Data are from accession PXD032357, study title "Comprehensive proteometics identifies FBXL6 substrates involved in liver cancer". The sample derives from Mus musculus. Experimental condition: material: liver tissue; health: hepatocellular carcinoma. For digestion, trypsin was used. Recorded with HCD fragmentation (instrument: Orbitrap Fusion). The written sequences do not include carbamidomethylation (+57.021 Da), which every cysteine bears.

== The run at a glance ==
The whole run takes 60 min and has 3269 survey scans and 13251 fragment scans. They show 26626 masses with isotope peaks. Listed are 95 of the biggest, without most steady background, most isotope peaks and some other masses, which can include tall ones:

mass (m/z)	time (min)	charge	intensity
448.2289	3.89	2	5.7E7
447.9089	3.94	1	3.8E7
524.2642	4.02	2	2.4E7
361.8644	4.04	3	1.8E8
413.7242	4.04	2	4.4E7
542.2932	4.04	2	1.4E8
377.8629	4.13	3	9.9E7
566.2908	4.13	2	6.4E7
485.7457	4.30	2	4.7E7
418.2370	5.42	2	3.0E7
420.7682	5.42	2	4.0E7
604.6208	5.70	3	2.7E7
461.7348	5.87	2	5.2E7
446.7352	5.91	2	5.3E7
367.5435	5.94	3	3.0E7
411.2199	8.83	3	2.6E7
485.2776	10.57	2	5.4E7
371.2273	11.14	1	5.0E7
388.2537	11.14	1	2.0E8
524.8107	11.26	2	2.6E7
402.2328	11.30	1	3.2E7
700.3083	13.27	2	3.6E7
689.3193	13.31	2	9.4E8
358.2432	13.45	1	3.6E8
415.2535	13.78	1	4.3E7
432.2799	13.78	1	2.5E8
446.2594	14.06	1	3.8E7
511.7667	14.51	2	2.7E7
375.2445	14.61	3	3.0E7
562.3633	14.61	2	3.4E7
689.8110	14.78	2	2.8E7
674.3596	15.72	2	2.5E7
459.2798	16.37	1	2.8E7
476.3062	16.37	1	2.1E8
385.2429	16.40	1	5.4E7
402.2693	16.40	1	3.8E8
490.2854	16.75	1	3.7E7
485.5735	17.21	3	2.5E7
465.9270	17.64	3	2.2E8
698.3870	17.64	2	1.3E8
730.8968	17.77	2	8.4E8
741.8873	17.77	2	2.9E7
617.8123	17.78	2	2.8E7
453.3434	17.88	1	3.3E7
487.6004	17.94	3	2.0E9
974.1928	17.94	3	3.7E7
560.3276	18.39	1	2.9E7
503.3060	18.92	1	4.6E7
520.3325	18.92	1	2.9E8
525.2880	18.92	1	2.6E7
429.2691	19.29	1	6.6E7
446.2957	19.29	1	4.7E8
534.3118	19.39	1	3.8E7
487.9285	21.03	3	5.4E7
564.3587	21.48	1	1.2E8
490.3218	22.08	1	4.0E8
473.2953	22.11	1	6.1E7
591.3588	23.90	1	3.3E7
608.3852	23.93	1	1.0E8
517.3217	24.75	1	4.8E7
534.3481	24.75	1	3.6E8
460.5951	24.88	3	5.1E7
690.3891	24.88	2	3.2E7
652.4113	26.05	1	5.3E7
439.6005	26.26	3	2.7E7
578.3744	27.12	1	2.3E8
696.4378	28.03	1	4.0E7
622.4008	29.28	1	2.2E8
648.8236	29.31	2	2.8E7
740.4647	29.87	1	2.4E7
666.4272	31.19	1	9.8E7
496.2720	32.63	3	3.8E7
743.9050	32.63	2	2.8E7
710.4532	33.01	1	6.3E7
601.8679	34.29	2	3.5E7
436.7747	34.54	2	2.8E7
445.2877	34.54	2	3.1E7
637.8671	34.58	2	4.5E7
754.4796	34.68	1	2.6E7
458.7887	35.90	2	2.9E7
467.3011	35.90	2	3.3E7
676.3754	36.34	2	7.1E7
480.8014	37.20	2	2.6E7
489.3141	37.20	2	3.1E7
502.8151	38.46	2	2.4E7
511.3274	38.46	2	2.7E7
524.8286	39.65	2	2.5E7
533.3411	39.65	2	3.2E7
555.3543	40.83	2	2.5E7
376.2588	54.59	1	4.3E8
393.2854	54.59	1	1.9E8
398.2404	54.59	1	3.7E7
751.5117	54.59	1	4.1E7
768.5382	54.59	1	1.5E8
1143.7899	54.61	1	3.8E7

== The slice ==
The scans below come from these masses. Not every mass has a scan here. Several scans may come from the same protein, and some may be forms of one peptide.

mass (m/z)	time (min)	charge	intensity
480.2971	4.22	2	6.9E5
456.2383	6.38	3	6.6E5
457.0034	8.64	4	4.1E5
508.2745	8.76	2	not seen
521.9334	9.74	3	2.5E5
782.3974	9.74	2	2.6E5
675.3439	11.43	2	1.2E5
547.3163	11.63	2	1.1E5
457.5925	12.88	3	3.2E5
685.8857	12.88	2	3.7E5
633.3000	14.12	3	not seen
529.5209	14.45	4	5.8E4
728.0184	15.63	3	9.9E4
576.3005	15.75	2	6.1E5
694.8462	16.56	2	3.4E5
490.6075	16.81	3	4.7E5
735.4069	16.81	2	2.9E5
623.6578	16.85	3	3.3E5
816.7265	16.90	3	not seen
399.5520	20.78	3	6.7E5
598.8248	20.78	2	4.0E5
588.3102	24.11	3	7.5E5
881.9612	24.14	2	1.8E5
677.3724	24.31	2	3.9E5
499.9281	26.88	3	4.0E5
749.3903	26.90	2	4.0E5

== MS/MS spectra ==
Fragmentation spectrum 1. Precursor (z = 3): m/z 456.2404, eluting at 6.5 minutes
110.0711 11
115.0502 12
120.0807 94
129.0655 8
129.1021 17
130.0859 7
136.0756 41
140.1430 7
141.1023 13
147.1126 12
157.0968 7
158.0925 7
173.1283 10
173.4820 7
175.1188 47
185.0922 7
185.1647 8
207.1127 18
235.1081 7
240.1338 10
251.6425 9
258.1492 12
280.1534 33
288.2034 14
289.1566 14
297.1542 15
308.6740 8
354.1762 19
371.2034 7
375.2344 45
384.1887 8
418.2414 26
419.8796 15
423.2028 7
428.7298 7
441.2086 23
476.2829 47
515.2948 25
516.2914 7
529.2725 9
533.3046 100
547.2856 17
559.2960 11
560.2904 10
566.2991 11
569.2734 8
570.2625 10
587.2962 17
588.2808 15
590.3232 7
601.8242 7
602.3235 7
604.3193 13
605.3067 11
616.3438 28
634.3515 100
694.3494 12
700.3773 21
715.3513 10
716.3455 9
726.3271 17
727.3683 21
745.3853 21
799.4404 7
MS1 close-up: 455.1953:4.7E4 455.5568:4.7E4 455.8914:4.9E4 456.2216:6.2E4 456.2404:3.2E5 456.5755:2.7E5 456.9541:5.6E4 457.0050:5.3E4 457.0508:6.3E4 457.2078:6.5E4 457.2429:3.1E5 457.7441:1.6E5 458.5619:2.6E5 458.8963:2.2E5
Peak labels: y1 +R (175.1188); y2 +I (288.2034); y3 +S (375.2344); y4 +T (476.2829); y5 +G (533.3046); y6 +T (634.3515); b2 +QK[+114.0429] (371.2034); b4 +SF (605.3067); y1-NH3 (158.0925); y5-H2O (515.2948); y5-H2O++ (258.1492); y6-H2O (616.3438); y6-H2O++ (308.6740); y7-NH3 (745.3853); b2-NH3 (354.1762); b3-NH3 (441.2086); b4-H2O (587.2962); b4-NH3 (588.2808); b5-H2O (715.3513); int(SF-CO) (207.1127); int(SF) (235.1081); immonium F (120.0807)
Possible sequences: {"QK[+114.0429]SFQTGTSIR": "99%"}
Source protein: Protein transport protein Sec24A (Sec24a, Q3U2P1)

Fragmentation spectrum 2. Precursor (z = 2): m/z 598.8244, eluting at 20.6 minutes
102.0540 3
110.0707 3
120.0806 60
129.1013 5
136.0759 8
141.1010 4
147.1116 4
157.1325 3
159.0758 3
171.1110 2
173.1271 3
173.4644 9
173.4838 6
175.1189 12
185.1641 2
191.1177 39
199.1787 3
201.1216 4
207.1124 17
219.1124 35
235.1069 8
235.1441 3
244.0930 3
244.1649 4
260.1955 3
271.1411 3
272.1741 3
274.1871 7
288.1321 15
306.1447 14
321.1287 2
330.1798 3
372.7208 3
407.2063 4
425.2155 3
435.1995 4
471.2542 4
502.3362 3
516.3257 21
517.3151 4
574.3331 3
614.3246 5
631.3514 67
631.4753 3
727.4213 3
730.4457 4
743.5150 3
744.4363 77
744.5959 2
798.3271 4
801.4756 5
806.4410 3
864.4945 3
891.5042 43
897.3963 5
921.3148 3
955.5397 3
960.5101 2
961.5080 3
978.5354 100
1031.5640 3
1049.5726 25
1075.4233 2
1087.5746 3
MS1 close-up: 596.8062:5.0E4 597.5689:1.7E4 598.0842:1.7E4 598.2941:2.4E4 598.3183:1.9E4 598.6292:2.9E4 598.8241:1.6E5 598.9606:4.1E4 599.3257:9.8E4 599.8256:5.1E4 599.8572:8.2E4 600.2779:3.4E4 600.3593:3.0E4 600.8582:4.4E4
Peak labels: y1 +R (175.1189); y2 +V (274.1871); y3 +K[+114.0429] (516.3257); y4 +D (631.3514); y5 +I (744.4363); y5++ (372.7208); y6 +F (891.5042); y7 +S (978.5354); y8 +A (1049.5726); b2 +FA (219.1124); b3 +S (306.1447); y4-NH3 (614.3246); y7-NH3 (961.5080); y8-H2O (1031.5640); b3-H2O (288.1321); b4-H2O (435.1995); a2 (191.1177); int(AS) (159.0758); int(SF-CO) (207.1124); int(SF) (235.1069); int(IDK[+114.0429]) (471.2542); immonium F (120.0806)
Possible sequences: {"FASFIDK[+114.0429]VR": "99%"}
Source protein: Keratin, type II cytoskeletal 8 (Krt8, P11679) (or a close relative)

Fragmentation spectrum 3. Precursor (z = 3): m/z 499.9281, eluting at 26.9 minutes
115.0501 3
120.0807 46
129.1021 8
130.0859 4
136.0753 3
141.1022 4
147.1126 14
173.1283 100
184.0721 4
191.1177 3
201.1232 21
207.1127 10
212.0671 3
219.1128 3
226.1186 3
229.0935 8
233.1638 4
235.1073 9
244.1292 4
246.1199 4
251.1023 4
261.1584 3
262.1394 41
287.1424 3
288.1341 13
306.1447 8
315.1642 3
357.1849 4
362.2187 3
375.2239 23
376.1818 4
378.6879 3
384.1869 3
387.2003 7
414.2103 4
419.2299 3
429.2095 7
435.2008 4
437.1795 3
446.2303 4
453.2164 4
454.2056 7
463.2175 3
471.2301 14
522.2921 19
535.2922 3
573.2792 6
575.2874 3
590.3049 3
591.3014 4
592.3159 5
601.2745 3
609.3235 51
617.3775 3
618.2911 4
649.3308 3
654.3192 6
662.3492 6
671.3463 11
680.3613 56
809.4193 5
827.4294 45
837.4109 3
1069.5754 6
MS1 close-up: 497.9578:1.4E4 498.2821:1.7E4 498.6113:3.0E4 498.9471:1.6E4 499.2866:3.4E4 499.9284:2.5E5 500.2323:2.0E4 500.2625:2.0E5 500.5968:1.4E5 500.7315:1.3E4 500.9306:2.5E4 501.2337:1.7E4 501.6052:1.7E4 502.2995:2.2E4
Peak labels: y1 +K (147.1126); y2 +D (262.1394); y3 +I (375.2239); y4 +F (522.2921); y5 +S (609.3235); y6 +A (680.3613); y7 +F (827.4294); y8 +K[+114.0429] (1069.5754); y8++ (535.2922); y10++ +NN (649.3308); b2 +SL (201.1232); b3 +N (315.1642); b4 +N (429.2095); b5 +K[+114.0429] (671.3463); y1-H2O (129.1021); y1-NH3 (130.0859); y2-H2O (244.1292); y6-H2O (662.3492); y7-H2O (809.4193); b5-NH3 (654.3192); a2 (173.1283); int(FA-CO) (191.1177); int(SF-CO) (207.1127); int(FA) (219.1128); int(NN) (229.0935); int(FI-CO) (233.1638); int(SF) (235.1073); int(FI) (261.1584); int(FAS-H2O) (288.1341); int(FAS) (306.1447); int(NK[+114.0429]) (357.1849); int(ASFI) (419.2299); int(FASF) (453.2164); int(SFID) (463.2175); int(NNK[+114.0429]) (471.2301); immonium F (120.0807)
Possible sequences: {"SLNNK[+114.0429]FASFIDK": "99%"}
Source protein: Keratin, type II cytoskeletal 8 (Krt8, P11679) (or a close relative)

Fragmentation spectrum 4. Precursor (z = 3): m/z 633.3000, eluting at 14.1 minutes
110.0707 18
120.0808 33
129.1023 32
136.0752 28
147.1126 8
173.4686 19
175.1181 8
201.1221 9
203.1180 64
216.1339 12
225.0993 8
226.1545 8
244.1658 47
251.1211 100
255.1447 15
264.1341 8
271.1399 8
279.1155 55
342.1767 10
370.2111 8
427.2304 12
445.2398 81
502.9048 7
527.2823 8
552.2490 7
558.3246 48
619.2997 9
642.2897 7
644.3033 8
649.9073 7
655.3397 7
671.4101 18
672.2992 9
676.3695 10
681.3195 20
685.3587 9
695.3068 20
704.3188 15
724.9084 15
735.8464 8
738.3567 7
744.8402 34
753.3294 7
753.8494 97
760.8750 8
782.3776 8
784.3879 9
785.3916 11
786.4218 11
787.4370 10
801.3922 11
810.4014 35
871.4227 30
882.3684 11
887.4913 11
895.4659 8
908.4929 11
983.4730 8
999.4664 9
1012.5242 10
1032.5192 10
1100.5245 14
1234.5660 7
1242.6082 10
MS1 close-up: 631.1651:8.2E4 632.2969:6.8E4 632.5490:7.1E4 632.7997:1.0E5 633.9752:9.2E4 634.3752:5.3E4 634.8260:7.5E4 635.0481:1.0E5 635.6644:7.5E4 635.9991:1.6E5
Peak labels: y2 +HV (255.1447); y3 +S (342.1767); y5 +K[+114.0429]T (685.3587); y7 +GE (871.4227); y9 +TQ (1100.5245); y10++ +H (619.2997); y13++ +PGD (753.8494); y13+++ (502.9048); y14++ +L (810.4014); b2 +FM (279.1155); y13-H2O++ (744.8402); y14-H2O++ (801.3922); a2 (251.1211); immonium H (110.0707); immonium F (120.0808)
Possible sequences: {"FMLPGDHTQGEK[+114.0429]TSHV": "99%"}
Source protein: Isoform 2 of Metalloreductase STEAP3 (Steap3, Q8CI59-2) (or a close relative)

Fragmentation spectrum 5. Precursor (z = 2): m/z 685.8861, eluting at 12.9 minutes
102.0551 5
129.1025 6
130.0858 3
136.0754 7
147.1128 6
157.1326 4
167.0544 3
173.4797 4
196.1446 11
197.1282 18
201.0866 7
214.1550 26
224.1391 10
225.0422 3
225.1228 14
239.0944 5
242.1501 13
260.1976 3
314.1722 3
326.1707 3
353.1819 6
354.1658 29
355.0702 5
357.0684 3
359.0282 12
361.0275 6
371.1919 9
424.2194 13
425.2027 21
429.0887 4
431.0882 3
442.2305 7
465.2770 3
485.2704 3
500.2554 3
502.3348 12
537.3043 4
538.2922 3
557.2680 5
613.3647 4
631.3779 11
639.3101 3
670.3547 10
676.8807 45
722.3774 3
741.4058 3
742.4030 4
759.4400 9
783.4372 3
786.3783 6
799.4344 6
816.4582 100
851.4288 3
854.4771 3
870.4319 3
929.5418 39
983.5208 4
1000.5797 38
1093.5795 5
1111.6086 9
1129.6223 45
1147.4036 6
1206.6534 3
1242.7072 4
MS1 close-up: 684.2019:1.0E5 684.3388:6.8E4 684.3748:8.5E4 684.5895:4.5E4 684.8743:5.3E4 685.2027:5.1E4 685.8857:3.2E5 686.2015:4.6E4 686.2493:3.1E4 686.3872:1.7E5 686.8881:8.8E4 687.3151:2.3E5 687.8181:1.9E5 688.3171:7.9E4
Peak labels: y1 +K (147.1128); y2 +L (260.1976); y3 +K[+114.0429] (502.3348); y4 +E (631.3779); y5 +Q (759.4400); y6 +G (816.4582); y7 +L (929.5418); y7++ (465.2770); y8 +A (1000.5797); y9 +E (1129.6223); y10 +L (1242.7072); b2 +QL (242.1501); b3 +E (371.1919); b4 +A (442.2305); y1-H2O (129.1025); y1-NH3 (130.0858); y4-H2O (613.3647); y5-NH3 (742.4030); y6-NH3 (799.4344); y9-H2O (1111.6086); b2-H2O (224.1391); b2-NH3 (225.1228); b3-H2O (353.1819); b3-NH3 (354.1658); b4-H2O (424.2194); b4-NH3 (425.2027); b5-H2O (537.3043); b5-NH3 (538.2922); b7-H2O (722.3774); b8-H2O (851.4288); b10-H2O (1206.6534); a2 (214.1550); p-H2O++ (676.8807); int(EA) (201.0866); int(LEA) (314.1722); int(EK[+114.0429]L) (485.2704); int(GQEK[+114.0429]) (557.2680); immonium E (102.0551)
Possible sequences: {"QLEALGQEK[+114.0429]LK": "99%"}
Source protein: Keratin, type II cytoskeletal 8 (Krt8, P11679) (or a close relative)

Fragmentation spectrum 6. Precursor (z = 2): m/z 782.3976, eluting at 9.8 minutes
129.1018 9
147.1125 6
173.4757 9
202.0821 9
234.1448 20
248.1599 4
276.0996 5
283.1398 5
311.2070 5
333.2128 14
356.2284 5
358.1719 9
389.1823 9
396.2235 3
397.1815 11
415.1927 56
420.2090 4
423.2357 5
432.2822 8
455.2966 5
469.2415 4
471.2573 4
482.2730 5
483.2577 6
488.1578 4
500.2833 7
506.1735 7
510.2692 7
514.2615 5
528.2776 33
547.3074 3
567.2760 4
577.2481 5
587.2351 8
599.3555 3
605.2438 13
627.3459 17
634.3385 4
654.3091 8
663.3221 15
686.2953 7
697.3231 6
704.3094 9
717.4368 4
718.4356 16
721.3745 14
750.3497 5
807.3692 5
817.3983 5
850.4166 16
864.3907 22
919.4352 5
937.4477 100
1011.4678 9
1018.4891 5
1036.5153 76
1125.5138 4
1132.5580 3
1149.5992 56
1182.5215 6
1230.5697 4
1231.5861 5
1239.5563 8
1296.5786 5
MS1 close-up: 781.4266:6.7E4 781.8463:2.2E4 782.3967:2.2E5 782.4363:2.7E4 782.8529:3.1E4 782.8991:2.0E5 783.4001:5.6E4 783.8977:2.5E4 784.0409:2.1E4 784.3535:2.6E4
Peak labels: y1 +K (147.1125); y2 +S (234.1448); y3 +V (333.2128); y4 +V (432.2822); y5 +D (547.3074); y6 +S (634.3385); y7 +S (721.3745); y8 +E (850.4166); y9 +S (937.4477); y10 +V (1036.5153); y11 +L (1149.5992); b3 +DGK[+114.0429] (415.1927); b4 +L (528.2776); b5 +V (627.3459); b11 (1231.5861); y1-H2O (129.1018); y9-H2O (919.4352); b3-H2O (397.1815); b4-H2O (510.2692); a4 (500.2833); a5 (599.3555); int(K[+114.0429]L) (356.2284); int(K[+114.0429]LV) (455.2966)
Possible sequences: {"DGK[+114.0429]LVSESSDVVSK": "99%"}
Source protein: Keratin, type II cytoskeletal 8 (Krt8, P11679) (or a close relative)

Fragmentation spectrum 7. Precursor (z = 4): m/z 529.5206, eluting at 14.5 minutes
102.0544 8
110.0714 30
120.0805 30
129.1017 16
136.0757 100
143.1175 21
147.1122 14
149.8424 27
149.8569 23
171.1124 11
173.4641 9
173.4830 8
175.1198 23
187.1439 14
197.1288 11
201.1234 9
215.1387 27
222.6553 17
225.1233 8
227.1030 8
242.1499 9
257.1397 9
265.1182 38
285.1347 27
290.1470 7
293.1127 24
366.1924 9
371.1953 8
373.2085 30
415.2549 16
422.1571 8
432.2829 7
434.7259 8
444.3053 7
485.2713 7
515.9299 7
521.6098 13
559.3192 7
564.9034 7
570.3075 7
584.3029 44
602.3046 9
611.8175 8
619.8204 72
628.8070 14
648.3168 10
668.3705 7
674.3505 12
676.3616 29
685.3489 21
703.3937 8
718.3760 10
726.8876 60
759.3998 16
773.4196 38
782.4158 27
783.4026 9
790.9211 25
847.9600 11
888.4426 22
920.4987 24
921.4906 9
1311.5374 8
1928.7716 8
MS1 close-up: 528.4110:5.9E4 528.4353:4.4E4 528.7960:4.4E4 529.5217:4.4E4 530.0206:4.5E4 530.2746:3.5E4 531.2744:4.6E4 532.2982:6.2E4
Peak labels: y1 +R (175.1198); y3 +LR (444.3053); y3++ (222.6553); y5 +DD (674.3505); y6++ +G (366.1924); y7++ +H (434.7259); y7+++ (290.1470); y9++ +GK[+114.0429] (584.3029); y10++ +A (619.8204); y11++ +L (676.3616); y12++ +T (726.8876); y13++ +Q (790.9211); b2 +YE (293.1127); b3 +E (422.1571); y12-NH3++ (718.3760); y13-NH3++ (782.4158); a2 (265.1182); int(TL-CO) (187.1439); int(TL-H2O) (197.1288); int(TL) (215.1387); int(LQ) (242.1499); int(ELQ) (371.1953); immonium E (102.0544); immonium H (110.0714); immonium Y (136.0757)
Possible sequences: {"YEELQTLAGK[+114.0429]HGDDLRR": "99%"}
Source protein: Keratin, type II cytoskeletal 8 (Krt8, P11679) (or a close relative)

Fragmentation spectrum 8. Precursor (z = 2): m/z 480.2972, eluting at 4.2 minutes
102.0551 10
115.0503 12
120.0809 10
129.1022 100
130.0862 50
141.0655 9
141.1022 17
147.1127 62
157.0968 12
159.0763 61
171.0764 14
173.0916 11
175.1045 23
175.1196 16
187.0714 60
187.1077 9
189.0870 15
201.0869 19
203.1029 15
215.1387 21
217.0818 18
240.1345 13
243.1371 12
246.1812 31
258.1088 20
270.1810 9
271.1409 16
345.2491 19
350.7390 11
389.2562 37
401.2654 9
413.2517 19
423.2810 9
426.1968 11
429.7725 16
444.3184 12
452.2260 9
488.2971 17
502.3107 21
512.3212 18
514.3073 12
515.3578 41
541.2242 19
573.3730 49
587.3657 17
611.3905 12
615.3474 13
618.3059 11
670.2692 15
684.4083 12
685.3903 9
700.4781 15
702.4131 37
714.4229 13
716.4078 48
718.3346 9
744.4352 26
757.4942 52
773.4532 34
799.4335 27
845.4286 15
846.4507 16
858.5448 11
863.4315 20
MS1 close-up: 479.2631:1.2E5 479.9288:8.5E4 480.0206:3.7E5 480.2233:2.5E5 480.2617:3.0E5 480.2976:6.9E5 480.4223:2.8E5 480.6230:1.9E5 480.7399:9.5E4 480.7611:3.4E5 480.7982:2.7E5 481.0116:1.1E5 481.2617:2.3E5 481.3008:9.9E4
Peak labels: y1 +K (147.1127); y2 +V (246.1812); y3 +V (345.2491); y4 +V (444.3184); y5 +A (515.3578); y6 +K[+114.0429] (757.4942); y7 +T (858.5448); y7++ (429.7725); b2 +TT (203.1029); b5 +K[+114.0429]AV (615.3474); b6 +V (714.4229); y1-H2O (129.1022); y1-NH3 (130.0862); a2 (175.1045); int(AVV) (270.1810); int(K[+114.0429]AV) (413.2517); int(K[+114.0429]AVV) (512.3212)
Possible sequences: {"TTK[+114.0429]AVVVK": "99%"}
Source protein: Keratin, type II cytoskeletal 8 (Krt8, P11679) (or a close relative)

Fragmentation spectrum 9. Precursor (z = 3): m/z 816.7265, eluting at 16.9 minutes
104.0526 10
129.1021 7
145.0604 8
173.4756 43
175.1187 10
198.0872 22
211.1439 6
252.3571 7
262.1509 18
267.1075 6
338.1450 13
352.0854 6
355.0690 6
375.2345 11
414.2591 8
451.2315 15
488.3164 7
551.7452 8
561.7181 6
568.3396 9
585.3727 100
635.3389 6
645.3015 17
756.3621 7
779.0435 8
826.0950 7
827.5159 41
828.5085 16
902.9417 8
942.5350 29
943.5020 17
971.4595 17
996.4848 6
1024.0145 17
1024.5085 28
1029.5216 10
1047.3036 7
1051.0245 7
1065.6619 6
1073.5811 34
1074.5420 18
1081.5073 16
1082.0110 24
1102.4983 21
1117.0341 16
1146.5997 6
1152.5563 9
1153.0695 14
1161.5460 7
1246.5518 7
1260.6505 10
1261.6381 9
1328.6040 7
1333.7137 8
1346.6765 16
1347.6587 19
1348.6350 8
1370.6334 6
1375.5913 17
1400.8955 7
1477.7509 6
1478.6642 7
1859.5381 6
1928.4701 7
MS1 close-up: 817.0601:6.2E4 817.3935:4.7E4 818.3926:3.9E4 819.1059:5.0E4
Peak labels: y1 +R (175.1187); y2 +S (262.1509); y3 +I (375.2345); y4 +L (488.3164); y5 +P (585.3727); y6 +K[+114.0429] (827.5159); y6++ (414.2591); y7 +D (942.5350); y8 +M (1073.5811); y11 +SGE (1346.6765); y18++ (1024.0145); y19++ +D (1081.5073); y20++ +A (1117.0341); y21++ +A (1152.5563); b2 +GS (145.0604); b7 (645.3015); b11 (971.4595); b12 +M (1102.4983); b12++ (551.7452); b14 +SG (1246.5518); b15 +E (1375.5913); y5-NH3 (568.3396); b3-H2O (198.0872); int(PL) (211.1439); immonium M (104.0526); y18++ 13C (1024.5085); y19++ 13C (1082.0110)
Possible sequences: {"GSAADSRPGTAMSGEMDK[+114.0429]PLISR": "99%"}
Source protein: Isoform 2 of Metalloreductase STEAP3 (Steap3, Q8CI59-2) (or a close relative)

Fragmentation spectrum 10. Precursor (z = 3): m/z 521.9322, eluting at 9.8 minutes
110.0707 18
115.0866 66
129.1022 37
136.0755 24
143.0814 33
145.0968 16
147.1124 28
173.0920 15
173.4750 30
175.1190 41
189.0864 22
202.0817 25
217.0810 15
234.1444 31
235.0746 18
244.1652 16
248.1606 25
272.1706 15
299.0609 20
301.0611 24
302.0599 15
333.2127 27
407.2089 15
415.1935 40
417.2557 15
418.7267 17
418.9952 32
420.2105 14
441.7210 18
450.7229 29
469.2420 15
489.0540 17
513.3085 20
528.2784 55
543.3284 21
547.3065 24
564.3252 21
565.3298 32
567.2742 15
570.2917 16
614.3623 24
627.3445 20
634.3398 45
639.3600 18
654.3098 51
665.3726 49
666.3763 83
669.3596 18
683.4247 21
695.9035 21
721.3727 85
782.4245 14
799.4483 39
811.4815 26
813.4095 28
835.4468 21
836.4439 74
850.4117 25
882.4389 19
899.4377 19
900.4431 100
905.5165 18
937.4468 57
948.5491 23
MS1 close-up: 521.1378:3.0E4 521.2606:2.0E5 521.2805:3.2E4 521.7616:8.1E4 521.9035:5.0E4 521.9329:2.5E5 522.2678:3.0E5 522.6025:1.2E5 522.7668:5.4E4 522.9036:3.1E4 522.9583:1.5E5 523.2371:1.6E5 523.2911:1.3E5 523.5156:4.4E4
Same neutral mass as scan 6, at another charge and at about the same time. Shared peaks include that scan's y1, y2, y3, y5, y6, y7, y8 and y9.
Peak labels: y1 +K (147.1124); y2 +S (234.1444); y3 +V (333.2127); y5 +DV (547.3065); y6 +S (634.3398); y7 +S (721.3727); y8 +E (850.4117); y9 +S (937.4468); b3 +DGK[+114.0429] (415.1935); b4 +L (528.2784); b5 +V (627.3445); y1-H2O (129.1022)
Possible sequences: {"DGK[+114.0429]LVSESSDVVSK": "99%"}
Source protein: Keratin, type II cytoskeletal 8 (Krt8, P11679) (or a close relative)

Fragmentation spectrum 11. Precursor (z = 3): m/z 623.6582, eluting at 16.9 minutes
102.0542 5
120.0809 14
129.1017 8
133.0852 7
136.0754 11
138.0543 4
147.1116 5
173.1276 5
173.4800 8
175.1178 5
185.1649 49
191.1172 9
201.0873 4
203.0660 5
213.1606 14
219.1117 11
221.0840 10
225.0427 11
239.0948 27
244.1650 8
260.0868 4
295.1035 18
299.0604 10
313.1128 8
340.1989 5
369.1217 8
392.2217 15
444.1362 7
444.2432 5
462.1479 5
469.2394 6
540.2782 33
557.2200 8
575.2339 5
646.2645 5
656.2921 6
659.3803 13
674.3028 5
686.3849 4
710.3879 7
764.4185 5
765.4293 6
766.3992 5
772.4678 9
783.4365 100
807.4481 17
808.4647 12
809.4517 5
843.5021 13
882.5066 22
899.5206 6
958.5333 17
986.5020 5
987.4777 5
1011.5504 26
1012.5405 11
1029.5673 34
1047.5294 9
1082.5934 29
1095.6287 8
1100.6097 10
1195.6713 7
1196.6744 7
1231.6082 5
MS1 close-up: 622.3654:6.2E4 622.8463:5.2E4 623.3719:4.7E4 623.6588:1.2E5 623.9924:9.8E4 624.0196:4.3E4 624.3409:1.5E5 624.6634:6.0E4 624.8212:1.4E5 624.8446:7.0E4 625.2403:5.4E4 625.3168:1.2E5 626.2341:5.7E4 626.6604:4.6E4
Peak labels: y1 +K (147.1116); y2 +P (244.1650); y4 +EA (444.2432); y5 +K[+114.0429] (686.3849); y6 +P (783.4365); y6++ (392.2217); y7 +V (882.5066); y8 +E (1011.5504); y9 +A (1082.5934); y10 +L (1195.6713); b2 +LV (213.1606); b7 (674.3028); b10 +LAE (987.4777); y1-H2O (129.1017); y6-H2O (765.4293); b7-H2O (656.2921); a2 (185.1649); int(AE) (201.0873); int(DS) (203.0660); int(SDG) (260.0868); int(PK[+114.0429]) (340.1989); int(PK[+114.0429]E) (469.2394); int(PK[+114.0429]EA) (540.2782); immonium E (102.0542); y10 13C (1196.6744)
Possible sequences: {"LVDSDGSLAEVPK[+114.0429]EAPK": "98%"}
Source protein: Isoform 2 of Metalloreductase STEAP3 (Steap3, Q8CI59-2) (or a close relative)

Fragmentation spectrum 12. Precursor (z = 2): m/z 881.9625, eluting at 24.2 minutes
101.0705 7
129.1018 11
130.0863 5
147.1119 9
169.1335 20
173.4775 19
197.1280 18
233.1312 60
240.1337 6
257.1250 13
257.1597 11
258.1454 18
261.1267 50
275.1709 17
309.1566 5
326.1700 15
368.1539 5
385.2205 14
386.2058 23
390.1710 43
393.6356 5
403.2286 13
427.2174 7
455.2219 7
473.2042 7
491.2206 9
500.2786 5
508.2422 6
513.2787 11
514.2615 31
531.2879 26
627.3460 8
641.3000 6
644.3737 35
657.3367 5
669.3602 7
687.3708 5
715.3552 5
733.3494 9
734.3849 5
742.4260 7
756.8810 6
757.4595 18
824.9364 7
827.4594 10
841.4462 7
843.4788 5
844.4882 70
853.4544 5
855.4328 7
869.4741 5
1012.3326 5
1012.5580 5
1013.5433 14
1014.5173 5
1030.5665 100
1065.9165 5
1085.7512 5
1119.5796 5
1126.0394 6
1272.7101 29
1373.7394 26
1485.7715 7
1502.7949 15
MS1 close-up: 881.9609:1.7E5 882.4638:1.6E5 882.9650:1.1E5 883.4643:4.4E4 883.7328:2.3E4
Peak labels: y1 +K (147.1119); y2 +Q (275.1709); y3 +Q (403.2286); y4 +Q (531.2879); y5 +L (644.3737); y6 +L (757.4595); y7 +S (844.4882); y8 +W (1030.5665); y9 +K[+114.0429] (1272.7101); y10 +T (1373.7394); y10++ (687.3708); y11 +E (1502.7949); b2 +M[+15.9949]L (261.1267); b3 +E (390.1710); b4 +T (491.2206); b5 +K[+114.0429] (733.3494); y1-H2O (129.1018); y1-NH3 (130.0863); y2-H2O (257.1597); y2-NH3 (258.1454); y3-H2O (385.2205); y3-NH3 (386.2058); y4-H2O (513.2787); y4-NH3 (514.2615); y5-NH3 (627.3460); y7-NH3 (827.4594); y8-H2O (1012.5580); y8-NH3 (1013.5433); y11-NH3 (1485.7715); b2-CH4SO (197.1280); b3-CH4SO (326.1700); b4-CH4SO (427.2174); b4-H2O (473.2042); b5-CH4SO (669.3602); b5-H2O (715.3552); b6-CH4SO (855.4328); a2 (233.1312); int(QQ) (257.1250); immonium Q (101.0705)
Possible sequences: {"M[+15.9949]LETK[+114.0429]WSLLQQQK": "99%"}
Source protein: Keratin, type II cytoskeletal 8 (Krt8, P11679) (or a close relative)

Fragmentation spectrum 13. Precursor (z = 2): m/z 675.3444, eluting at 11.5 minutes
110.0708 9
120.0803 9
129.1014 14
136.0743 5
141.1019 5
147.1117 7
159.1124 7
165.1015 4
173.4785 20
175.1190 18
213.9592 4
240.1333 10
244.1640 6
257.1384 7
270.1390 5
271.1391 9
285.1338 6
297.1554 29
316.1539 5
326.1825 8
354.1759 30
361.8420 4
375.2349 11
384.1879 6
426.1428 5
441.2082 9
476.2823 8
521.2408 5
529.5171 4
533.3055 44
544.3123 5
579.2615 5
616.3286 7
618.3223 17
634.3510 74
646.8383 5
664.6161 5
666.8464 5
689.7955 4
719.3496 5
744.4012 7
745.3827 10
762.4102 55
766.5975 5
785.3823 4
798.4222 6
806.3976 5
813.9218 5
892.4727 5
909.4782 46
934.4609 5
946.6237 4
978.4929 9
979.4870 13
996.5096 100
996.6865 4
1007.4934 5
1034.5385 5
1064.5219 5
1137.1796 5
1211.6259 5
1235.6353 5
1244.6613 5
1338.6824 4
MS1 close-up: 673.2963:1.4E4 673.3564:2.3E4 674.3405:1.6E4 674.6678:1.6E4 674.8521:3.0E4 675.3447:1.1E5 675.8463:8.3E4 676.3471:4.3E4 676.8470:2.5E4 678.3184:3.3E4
Against scan 1, this peptide measures about 17.03 Da lighter. Recurring here: that scan's y1, y3, y4, y5 and y6. Moved by the same mass: that scan's b2 to 354.1759.
Peak labels: y1 +R (175.1190); y3 +SI (375.2349); y4 +T (476.2823); y5 +G (533.3055); y6 +T (634.3510); y7 +Q (762.4102); y8 +F (909.4782); y9 +S (996.5096); b2 +[-17.0265]-QK[+114.0429] (354.1759); b3 +S (441.2082); y7-H2O (744.4012); y7-NH3 (745.3827); y9-H2O (978.4929); y9-NH3 (979.4870); a2 (326.1825); immonium F (120.0803)
Possible sequences: {"[-17.0265]-QK[+114.0429]SFQTGTSIR": "99%"}
Source protein: Protein transport protein Sec24A (Sec24a, Q3U2P1)

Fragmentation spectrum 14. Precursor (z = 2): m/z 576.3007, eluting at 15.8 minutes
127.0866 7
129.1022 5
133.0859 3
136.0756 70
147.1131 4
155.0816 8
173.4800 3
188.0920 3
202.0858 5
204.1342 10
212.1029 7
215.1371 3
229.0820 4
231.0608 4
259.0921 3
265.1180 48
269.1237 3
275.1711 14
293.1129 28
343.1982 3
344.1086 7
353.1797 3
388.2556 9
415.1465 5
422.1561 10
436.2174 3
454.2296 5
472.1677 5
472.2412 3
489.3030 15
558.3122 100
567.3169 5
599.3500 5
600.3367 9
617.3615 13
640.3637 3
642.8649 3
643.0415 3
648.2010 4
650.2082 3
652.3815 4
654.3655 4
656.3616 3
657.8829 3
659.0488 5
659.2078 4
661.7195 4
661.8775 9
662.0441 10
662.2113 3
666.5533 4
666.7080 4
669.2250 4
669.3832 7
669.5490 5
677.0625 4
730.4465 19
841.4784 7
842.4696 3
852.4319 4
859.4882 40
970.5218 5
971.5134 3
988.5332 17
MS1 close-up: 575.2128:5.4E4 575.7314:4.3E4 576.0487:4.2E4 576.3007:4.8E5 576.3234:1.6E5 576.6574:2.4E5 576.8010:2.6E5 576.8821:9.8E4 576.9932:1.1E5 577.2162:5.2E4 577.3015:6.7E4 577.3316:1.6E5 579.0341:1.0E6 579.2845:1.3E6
Peak labels: y1 +K (147.1131); y2 +G (204.1342); y3 +A (275.1711); y4 +L (388.2556); y5 +T (489.3030); y6 +Q (617.3615); y7 +L (730.4465); y8 +E (859.4882); y9 +E (988.5332); b2 +YE (293.1129); b3 +E (422.1561); y1-H2O (129.1022); y6-H2O (599.3500); y6-NH3 (600.3367); y8-H2O (841.4784); y8-NH3 (842.4696); y9-H2O (970.5218); y9-NH3 (971.5134); a2 (265.1180); int(TL) (215.1371); int(EE) (259.0921); int(LQT) (343.1982); int(ELQT) (472.2412); immonium Y (136.0756)
Possible sequences: {"YEELQTLAGK": "99%"}
Source protein: Keratin, type II cytoskeletal 8 (Krt8, P11679) (or a close relative)

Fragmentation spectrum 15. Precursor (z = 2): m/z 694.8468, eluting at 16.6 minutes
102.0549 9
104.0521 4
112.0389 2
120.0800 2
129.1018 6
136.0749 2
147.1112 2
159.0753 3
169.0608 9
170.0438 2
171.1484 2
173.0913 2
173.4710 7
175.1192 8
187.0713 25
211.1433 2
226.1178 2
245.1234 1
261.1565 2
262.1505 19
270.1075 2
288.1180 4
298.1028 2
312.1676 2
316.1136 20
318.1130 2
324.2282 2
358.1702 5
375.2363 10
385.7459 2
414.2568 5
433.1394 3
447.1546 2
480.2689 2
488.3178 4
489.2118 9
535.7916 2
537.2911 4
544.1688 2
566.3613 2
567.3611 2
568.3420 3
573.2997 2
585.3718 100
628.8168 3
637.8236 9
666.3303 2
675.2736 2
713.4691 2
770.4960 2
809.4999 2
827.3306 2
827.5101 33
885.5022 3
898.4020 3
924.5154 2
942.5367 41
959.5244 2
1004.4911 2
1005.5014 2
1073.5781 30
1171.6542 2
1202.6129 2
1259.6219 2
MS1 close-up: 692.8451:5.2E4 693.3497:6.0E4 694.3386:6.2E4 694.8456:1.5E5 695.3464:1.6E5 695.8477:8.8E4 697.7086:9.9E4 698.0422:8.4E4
Against scan 9, this peptide measures about 1059.48 Da lighter. Shared peaks include that scan's y2, y3, y4, y5, y6, y6++, y7 and y8. Shifted by that mass: scan 9's b14 to 187.0713 (b2 here), b15 to 316.1136 (b3 here).
Peak labels: y1 +R (175.1192); y2 +S (262.1505); y3 +I (375.2363); y4 +L (488.3178); y5 +P (585.3718); y6 +K[+114.0429] (827.5101); y6++ (414.2568); y7 +D (942.5367); y8 +M (1073.5781); y8++ (537.2911); y9 +E (1202.6129); b2 +[+42.0106]-SG (187.0713); b3 +E (316.1136); b4 +M (447.1546); y2-NH3 (245.1234); y5-H2O (567.3611); y5-NH3 (568.3420); y6-H2O (809.4999); b2-H2O (169.0608); b3-H2O (298.1028); b5-H2O (544.1688); a1 (102.0549); a2 (159.0753); a3 (288.1180); int(PL) (211.1433); int(GEM) (318.1130); int(PLI) (324.2282); int(DK[+114.0429]) (358.1702); int(GEMD) (433.1394); int(MDK[+114.0429]) (489.2118); immonium M (104.0521)
Possible sequences: {"[+42.0106]-SGEMDK[+114.0429]PLISR": "99%"}
Source protein: Isoform 2 of Metalloreductase STEAP3 (Steap3, Q8CI59-2) (or a close relative)

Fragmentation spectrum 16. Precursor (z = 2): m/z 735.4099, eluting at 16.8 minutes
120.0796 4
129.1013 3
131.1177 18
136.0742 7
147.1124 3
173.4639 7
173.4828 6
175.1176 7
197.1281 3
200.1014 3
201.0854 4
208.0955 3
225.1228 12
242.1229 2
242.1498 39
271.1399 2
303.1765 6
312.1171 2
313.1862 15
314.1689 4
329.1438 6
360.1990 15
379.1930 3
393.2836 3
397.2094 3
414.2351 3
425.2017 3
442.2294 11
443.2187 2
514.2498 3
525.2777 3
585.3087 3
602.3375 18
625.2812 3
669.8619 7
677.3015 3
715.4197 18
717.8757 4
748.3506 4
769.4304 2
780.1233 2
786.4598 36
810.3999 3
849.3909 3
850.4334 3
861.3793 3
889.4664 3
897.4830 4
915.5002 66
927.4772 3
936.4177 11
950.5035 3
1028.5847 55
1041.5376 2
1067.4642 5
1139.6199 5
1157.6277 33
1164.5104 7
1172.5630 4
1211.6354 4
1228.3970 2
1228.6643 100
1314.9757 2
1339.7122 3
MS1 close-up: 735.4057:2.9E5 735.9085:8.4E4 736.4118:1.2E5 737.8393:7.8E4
Peak labels: y1 +R (175.1176); y2 +Q (303.1765); y3 +G (360.1990); y4 +K[+114.0429] (602.3375); y5 +L (715.4197); y6 +A (786.4598); y7 +E (915.5002); y8 +I (1028.5847); y9 +E (1157.6277); y10 +A (1228.6643); b2 +LQ (242.1498); b3 +A (313.1862); b4 +E (442.2294); y4-NH3 (585.3087); y6-NH3 (769.4304); y7-H2O (897.4830); y9-H2O (1139.6199); y10-NH3 (1211.6354); y11-H2O++ (669.8619); b2-NH3 (225.1228); b4-NH3 (425.2017); a4 (414.2351); int(QA) (200.1014); int(AE) (201.0854); int(AEI) (314.1689); int(QAE) (329.1438)
Possible sequences: {"LQAEIEALK[+114.0429]GQR": "99%"}
Source protein: Keratin, type II cytoskeletal 8 (Krt8, P11679) (or a close relative)

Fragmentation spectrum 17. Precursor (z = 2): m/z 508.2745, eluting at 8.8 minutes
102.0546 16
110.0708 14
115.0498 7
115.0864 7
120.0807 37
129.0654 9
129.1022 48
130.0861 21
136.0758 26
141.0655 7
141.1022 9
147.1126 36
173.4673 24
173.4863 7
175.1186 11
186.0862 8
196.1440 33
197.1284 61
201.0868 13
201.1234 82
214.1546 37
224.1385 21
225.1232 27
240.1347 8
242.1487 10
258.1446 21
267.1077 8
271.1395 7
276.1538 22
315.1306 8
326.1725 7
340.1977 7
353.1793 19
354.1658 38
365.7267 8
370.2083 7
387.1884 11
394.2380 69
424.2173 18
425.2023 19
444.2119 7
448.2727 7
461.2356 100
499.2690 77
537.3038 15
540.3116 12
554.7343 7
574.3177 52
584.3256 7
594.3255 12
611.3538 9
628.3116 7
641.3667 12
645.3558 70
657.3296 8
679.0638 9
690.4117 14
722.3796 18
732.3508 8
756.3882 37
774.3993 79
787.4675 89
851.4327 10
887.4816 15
Compared with scan 5, this peptide measures about 355.22 Da lighter. Recurring here: that scan's b2 and y1. Shifted by that mass: that scan's y4 to 276.1538 (y2 here), y6 to 461.2356 (y4 here), y7 to 574.3177 (y5 here), y8 to 645.3558 (y6 here), y9 to 774.3993 (y7 here).
Peak labels: y1 +K (147.1126); y2 +E (276.1538); y4 +GQ (461.2356); y5 +L (574.3177); y6 +A (645.3558); y7 +E (774.3993); y8 +L (887.4816); b2 +QL (242.1487); y1-H2O (129.1022); y1-NH3 (130.0861); y2-H2O (258.1446); y3-NH3 (387.1884); y4-NH3 (444.2119); y7-H2O (756.3882); b2-H2O (224.1385); b2-NH3 (225.1232); b3-H2O (353.1793); b3-NH3 (354.1658); b4-H2O (424.2173); b4-NH3 (425.2023); b5-H2O (537.3038); b6-H2O (594.3255); b7-H2O (722.3796); b8-H2O (851.4327); a2 (214.1546); p-H2O++ (499.2690); int(GQ) (186.0862); int(EA) (201.0868); int(GQE) (315.1306); int(ALGQ) (370.2083); immonium E (102.0546)
Possible sequences: {"QLEALGQEK": "99%"}
Source protein: Keratin, type II cytoskeletal 8 (Krt8, P11679) (or a close relative)

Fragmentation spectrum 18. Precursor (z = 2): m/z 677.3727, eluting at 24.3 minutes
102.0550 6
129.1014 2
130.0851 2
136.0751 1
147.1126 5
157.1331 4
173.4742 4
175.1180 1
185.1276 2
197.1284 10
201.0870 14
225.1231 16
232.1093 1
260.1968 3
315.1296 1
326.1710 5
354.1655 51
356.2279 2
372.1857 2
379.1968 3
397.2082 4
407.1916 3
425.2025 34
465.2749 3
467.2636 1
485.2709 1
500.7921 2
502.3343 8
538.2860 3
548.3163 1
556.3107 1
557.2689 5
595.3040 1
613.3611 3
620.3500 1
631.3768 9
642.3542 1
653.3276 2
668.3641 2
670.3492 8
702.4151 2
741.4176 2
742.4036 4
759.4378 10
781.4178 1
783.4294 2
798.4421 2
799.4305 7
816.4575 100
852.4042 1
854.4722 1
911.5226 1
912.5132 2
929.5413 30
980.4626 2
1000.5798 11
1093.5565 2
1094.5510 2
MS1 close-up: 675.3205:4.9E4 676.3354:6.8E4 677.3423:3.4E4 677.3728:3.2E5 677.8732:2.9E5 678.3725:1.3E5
Compared with scan 5, the neutral mass is about 17.03 Da lighter. Shared peaks include that scan's y2, y3, y4, y5, y6, y7, y7++ and y8. Shifted by that mass: scan 5's b2 to 225.1231, b3 to 354.1655, b4 to 425.2025.
Peak labels: y1 +K (147.1126); y2 +L (260.1968); y3 +K[+114.0429] (502.3343); y4 +E (631.3768); y5 +Q (759.4378); y6 +G (816.4575); y7 +L (929.5413); y7++ (465.2749); y8 +A (1000.5798); y8++ (500.7921); b2 +[-17.0265]-QL (225.1231); b3 +E (354.1655); b4 +A (425.2025); b5 +L (538.2860); b6 +G (595.3040); b8 +QE (852.4042); b9 +K[+114.0429] (1094.5510); y1-H2O (129.1014); y1-NH3 (130.0851); y4-H2O (613.3611); y5-H2O (741.4176); y5-NH3 (742.4036); y6-H2O (798.4421); y6-NH3 (799.4305); y7-H2O (911.5226); y7-NH3 (912.5132); y9-H2O++ (556.3107); b4-H2O (407.1916); a2 (197.1284); a3 (326.1710); a4 (397.2082); p-H2O++ (668.3641); int(AL-CO) (157.1331); int(AL) (185.1276); int(EA) (201.0870); int(GQE) (315.1296); int(K[+114.0429]L) (356.2279); int(EK[+114.0429]) (372.1857); int(EK[+114.0429]L-H2O) (467.2636); int(EK[+114.0429]L) (485.2709); int(GQEK[+114.0429]) (557.2689); immonium E (102.0550)
Possible sequences: {"[-17.0265]-QLEALGQEK[+114.0429]LK": "99%"}
Source protein: Keratin, type II cytoskeletal 8 (Krt8, P11679) (or a close relative)

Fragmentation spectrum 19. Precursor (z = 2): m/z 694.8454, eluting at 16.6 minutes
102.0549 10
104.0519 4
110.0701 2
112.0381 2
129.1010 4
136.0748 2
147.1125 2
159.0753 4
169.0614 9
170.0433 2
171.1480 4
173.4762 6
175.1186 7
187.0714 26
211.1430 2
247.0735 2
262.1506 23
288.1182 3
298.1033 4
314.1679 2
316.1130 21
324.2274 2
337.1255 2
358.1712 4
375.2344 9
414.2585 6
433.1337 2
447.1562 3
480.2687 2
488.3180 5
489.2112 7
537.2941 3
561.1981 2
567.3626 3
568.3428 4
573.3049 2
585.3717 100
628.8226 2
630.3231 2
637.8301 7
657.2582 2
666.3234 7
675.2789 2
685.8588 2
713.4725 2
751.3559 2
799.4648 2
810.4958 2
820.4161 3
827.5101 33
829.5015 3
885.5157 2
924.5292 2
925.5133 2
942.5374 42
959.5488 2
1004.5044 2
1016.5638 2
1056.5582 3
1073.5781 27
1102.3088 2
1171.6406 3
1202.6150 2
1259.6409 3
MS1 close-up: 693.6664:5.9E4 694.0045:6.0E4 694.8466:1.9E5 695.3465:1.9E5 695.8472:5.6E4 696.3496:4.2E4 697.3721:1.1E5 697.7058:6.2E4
Same precursor as scan 15 and at about the same time. Shared peaks include scan 15's y4, y5, y6, y6++, y7, y8, y8++ and y9.
Peak labels: y1 +R (175.1186); y2 +S (262.1506); y3 +I (375.2344); y4 +L (488.3180); y5 +P (585.3717); y6 +K[+114.0429] (827.5101); y6++ (414.2585); y7 +D (942.5374); y8 +M (1073.5781); y8++ (537.2941); y9 +E (1202.6150); y10 +G (1259.6409); y10++ (630.3231); b2 +[+42.0106]-SG (187.0714); b3 +E (316.1130); b4 +M (447.1562); y5-H2O (567.3626); y5-NH3 (568.3428); y7-H2O (924.5292); y7-NH3 (925.5133); y8-NH3 (1056.5582); b2-H2O (169.0614); b3-H2O (298.1033); a1 (102.0549); a2 (159.0753); a3 (288.1182); int(PL) (211.1430); int(MD) (247.0735); int(PLI) (324.2274); int(DK[+114.0429]) (358.1712); int(MDK[+114.0429]) (489.2112); immonium M (104.0519)
Possible sequences: {"[+42.0106]-SGEMDK[+114.0429]PLISR": "99%"}
Source protein: Isoform 2 of Metalloreductase STEAP3 (Steap3, Q8CI59-2) (or a close relative)

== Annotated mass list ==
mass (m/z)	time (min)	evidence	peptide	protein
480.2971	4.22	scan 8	TTK[+114.0429]AVVVK	Krt8 (or a close relative)
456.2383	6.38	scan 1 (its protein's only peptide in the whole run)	QK[+114.0429]SFQTGTSIR	Sec24a (rests on one peptide)
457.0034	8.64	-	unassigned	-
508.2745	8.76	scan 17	QLEALGQEK	Krt8 (or a close relative)
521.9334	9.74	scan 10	DGK[+114.0429]LVSESSDVVSK	Krt8 (or a close relative)
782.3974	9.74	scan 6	DGK[+114.0429]LVSESSDVVSK	Krt8 (or a close relative)
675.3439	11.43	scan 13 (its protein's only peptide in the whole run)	[-17.0265]-QK[+114.0429]SFQTGTSIR	Sec24a (rests on one peptide)
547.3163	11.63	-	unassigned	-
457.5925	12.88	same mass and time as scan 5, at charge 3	QLEALGQEK[+114.0429]LK	Krt8 (or a close relative)
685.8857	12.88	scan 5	QLEALGQEK[+114.0429]LK	Krt8 (or a close relative)
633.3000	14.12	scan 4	FMLPGDHTQGEK[+114.0429]TSHV	Steap3 (or a close relative)
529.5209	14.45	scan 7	YEELQTLAGK[+114.0429]HGDDLRR	Krt8 (or a close relative)
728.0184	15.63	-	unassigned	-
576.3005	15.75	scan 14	YEELQTLAGK	Krt8 (or a close relative)
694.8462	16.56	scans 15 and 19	[+42.0106]-SGEMDK[+114.0429]PLISR	Steap3 (or a close relative)
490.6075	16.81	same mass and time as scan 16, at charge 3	LQAEIEALK[+114.0429]GQR	Krt8 (or a close relative)
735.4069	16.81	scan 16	LQAEIEALK[+114.0429]GQR	Krt8 (or a close relative)
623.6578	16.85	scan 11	LVDSDGSLAEVPK[+114.0429]EAPK	Steap3 (or a close relative)
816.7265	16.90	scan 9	GSAADSRPGTAMSGEMDK[+114.0429]PLISR	Steap3 (or a close relative)
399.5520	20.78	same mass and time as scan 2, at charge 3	FASFIDK[+114.0429]VR	Krt8 (or a close relative)
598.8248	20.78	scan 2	FASFIDK[+114.0429]VR	Krt8 (or a close relative)
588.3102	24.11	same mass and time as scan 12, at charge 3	M[+15.9949]LETK[+114.0429]WSLLQQQK	Krt8 (or a close relative)
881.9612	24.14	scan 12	M[+15.9949]LETK[+114.0429]WSLLQQQK	Krt8 (or a close relative)
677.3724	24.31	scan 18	[-17.0265]-QLEALGQEK[+114.0429]LK	Krt8 (or a close relative)
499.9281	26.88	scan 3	SLNNK[+114.0429]FASFIDK	Krt8 (or a close relative)
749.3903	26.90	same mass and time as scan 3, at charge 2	SLNNK[+114.0429]FASFIDK	Krt8 (or a close relative)

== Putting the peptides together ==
- Scans 2, 3, 5, 6, 7, 8, 10, 12, 14, 16, 17 and 18: 10 peptides of Keratin, type II cytoskeletal 8 (Krt8, P11679). These scans cover residues 103-116, 124-136, 156-166, 292-308, 323-334, 464-471 and 477-490 of its 490 residues. 1 of the peptides could also come from a close relative.
- Scans 4, 9, 11, 15 and 19: 4 peptides of Isoform 2 of Metalloreductase STEAP3 (Steap3, Q8CI59-2). These scans cover residues 28-50, 52-68 and 511-526 of its 526 residues. Each could also come from a close relative.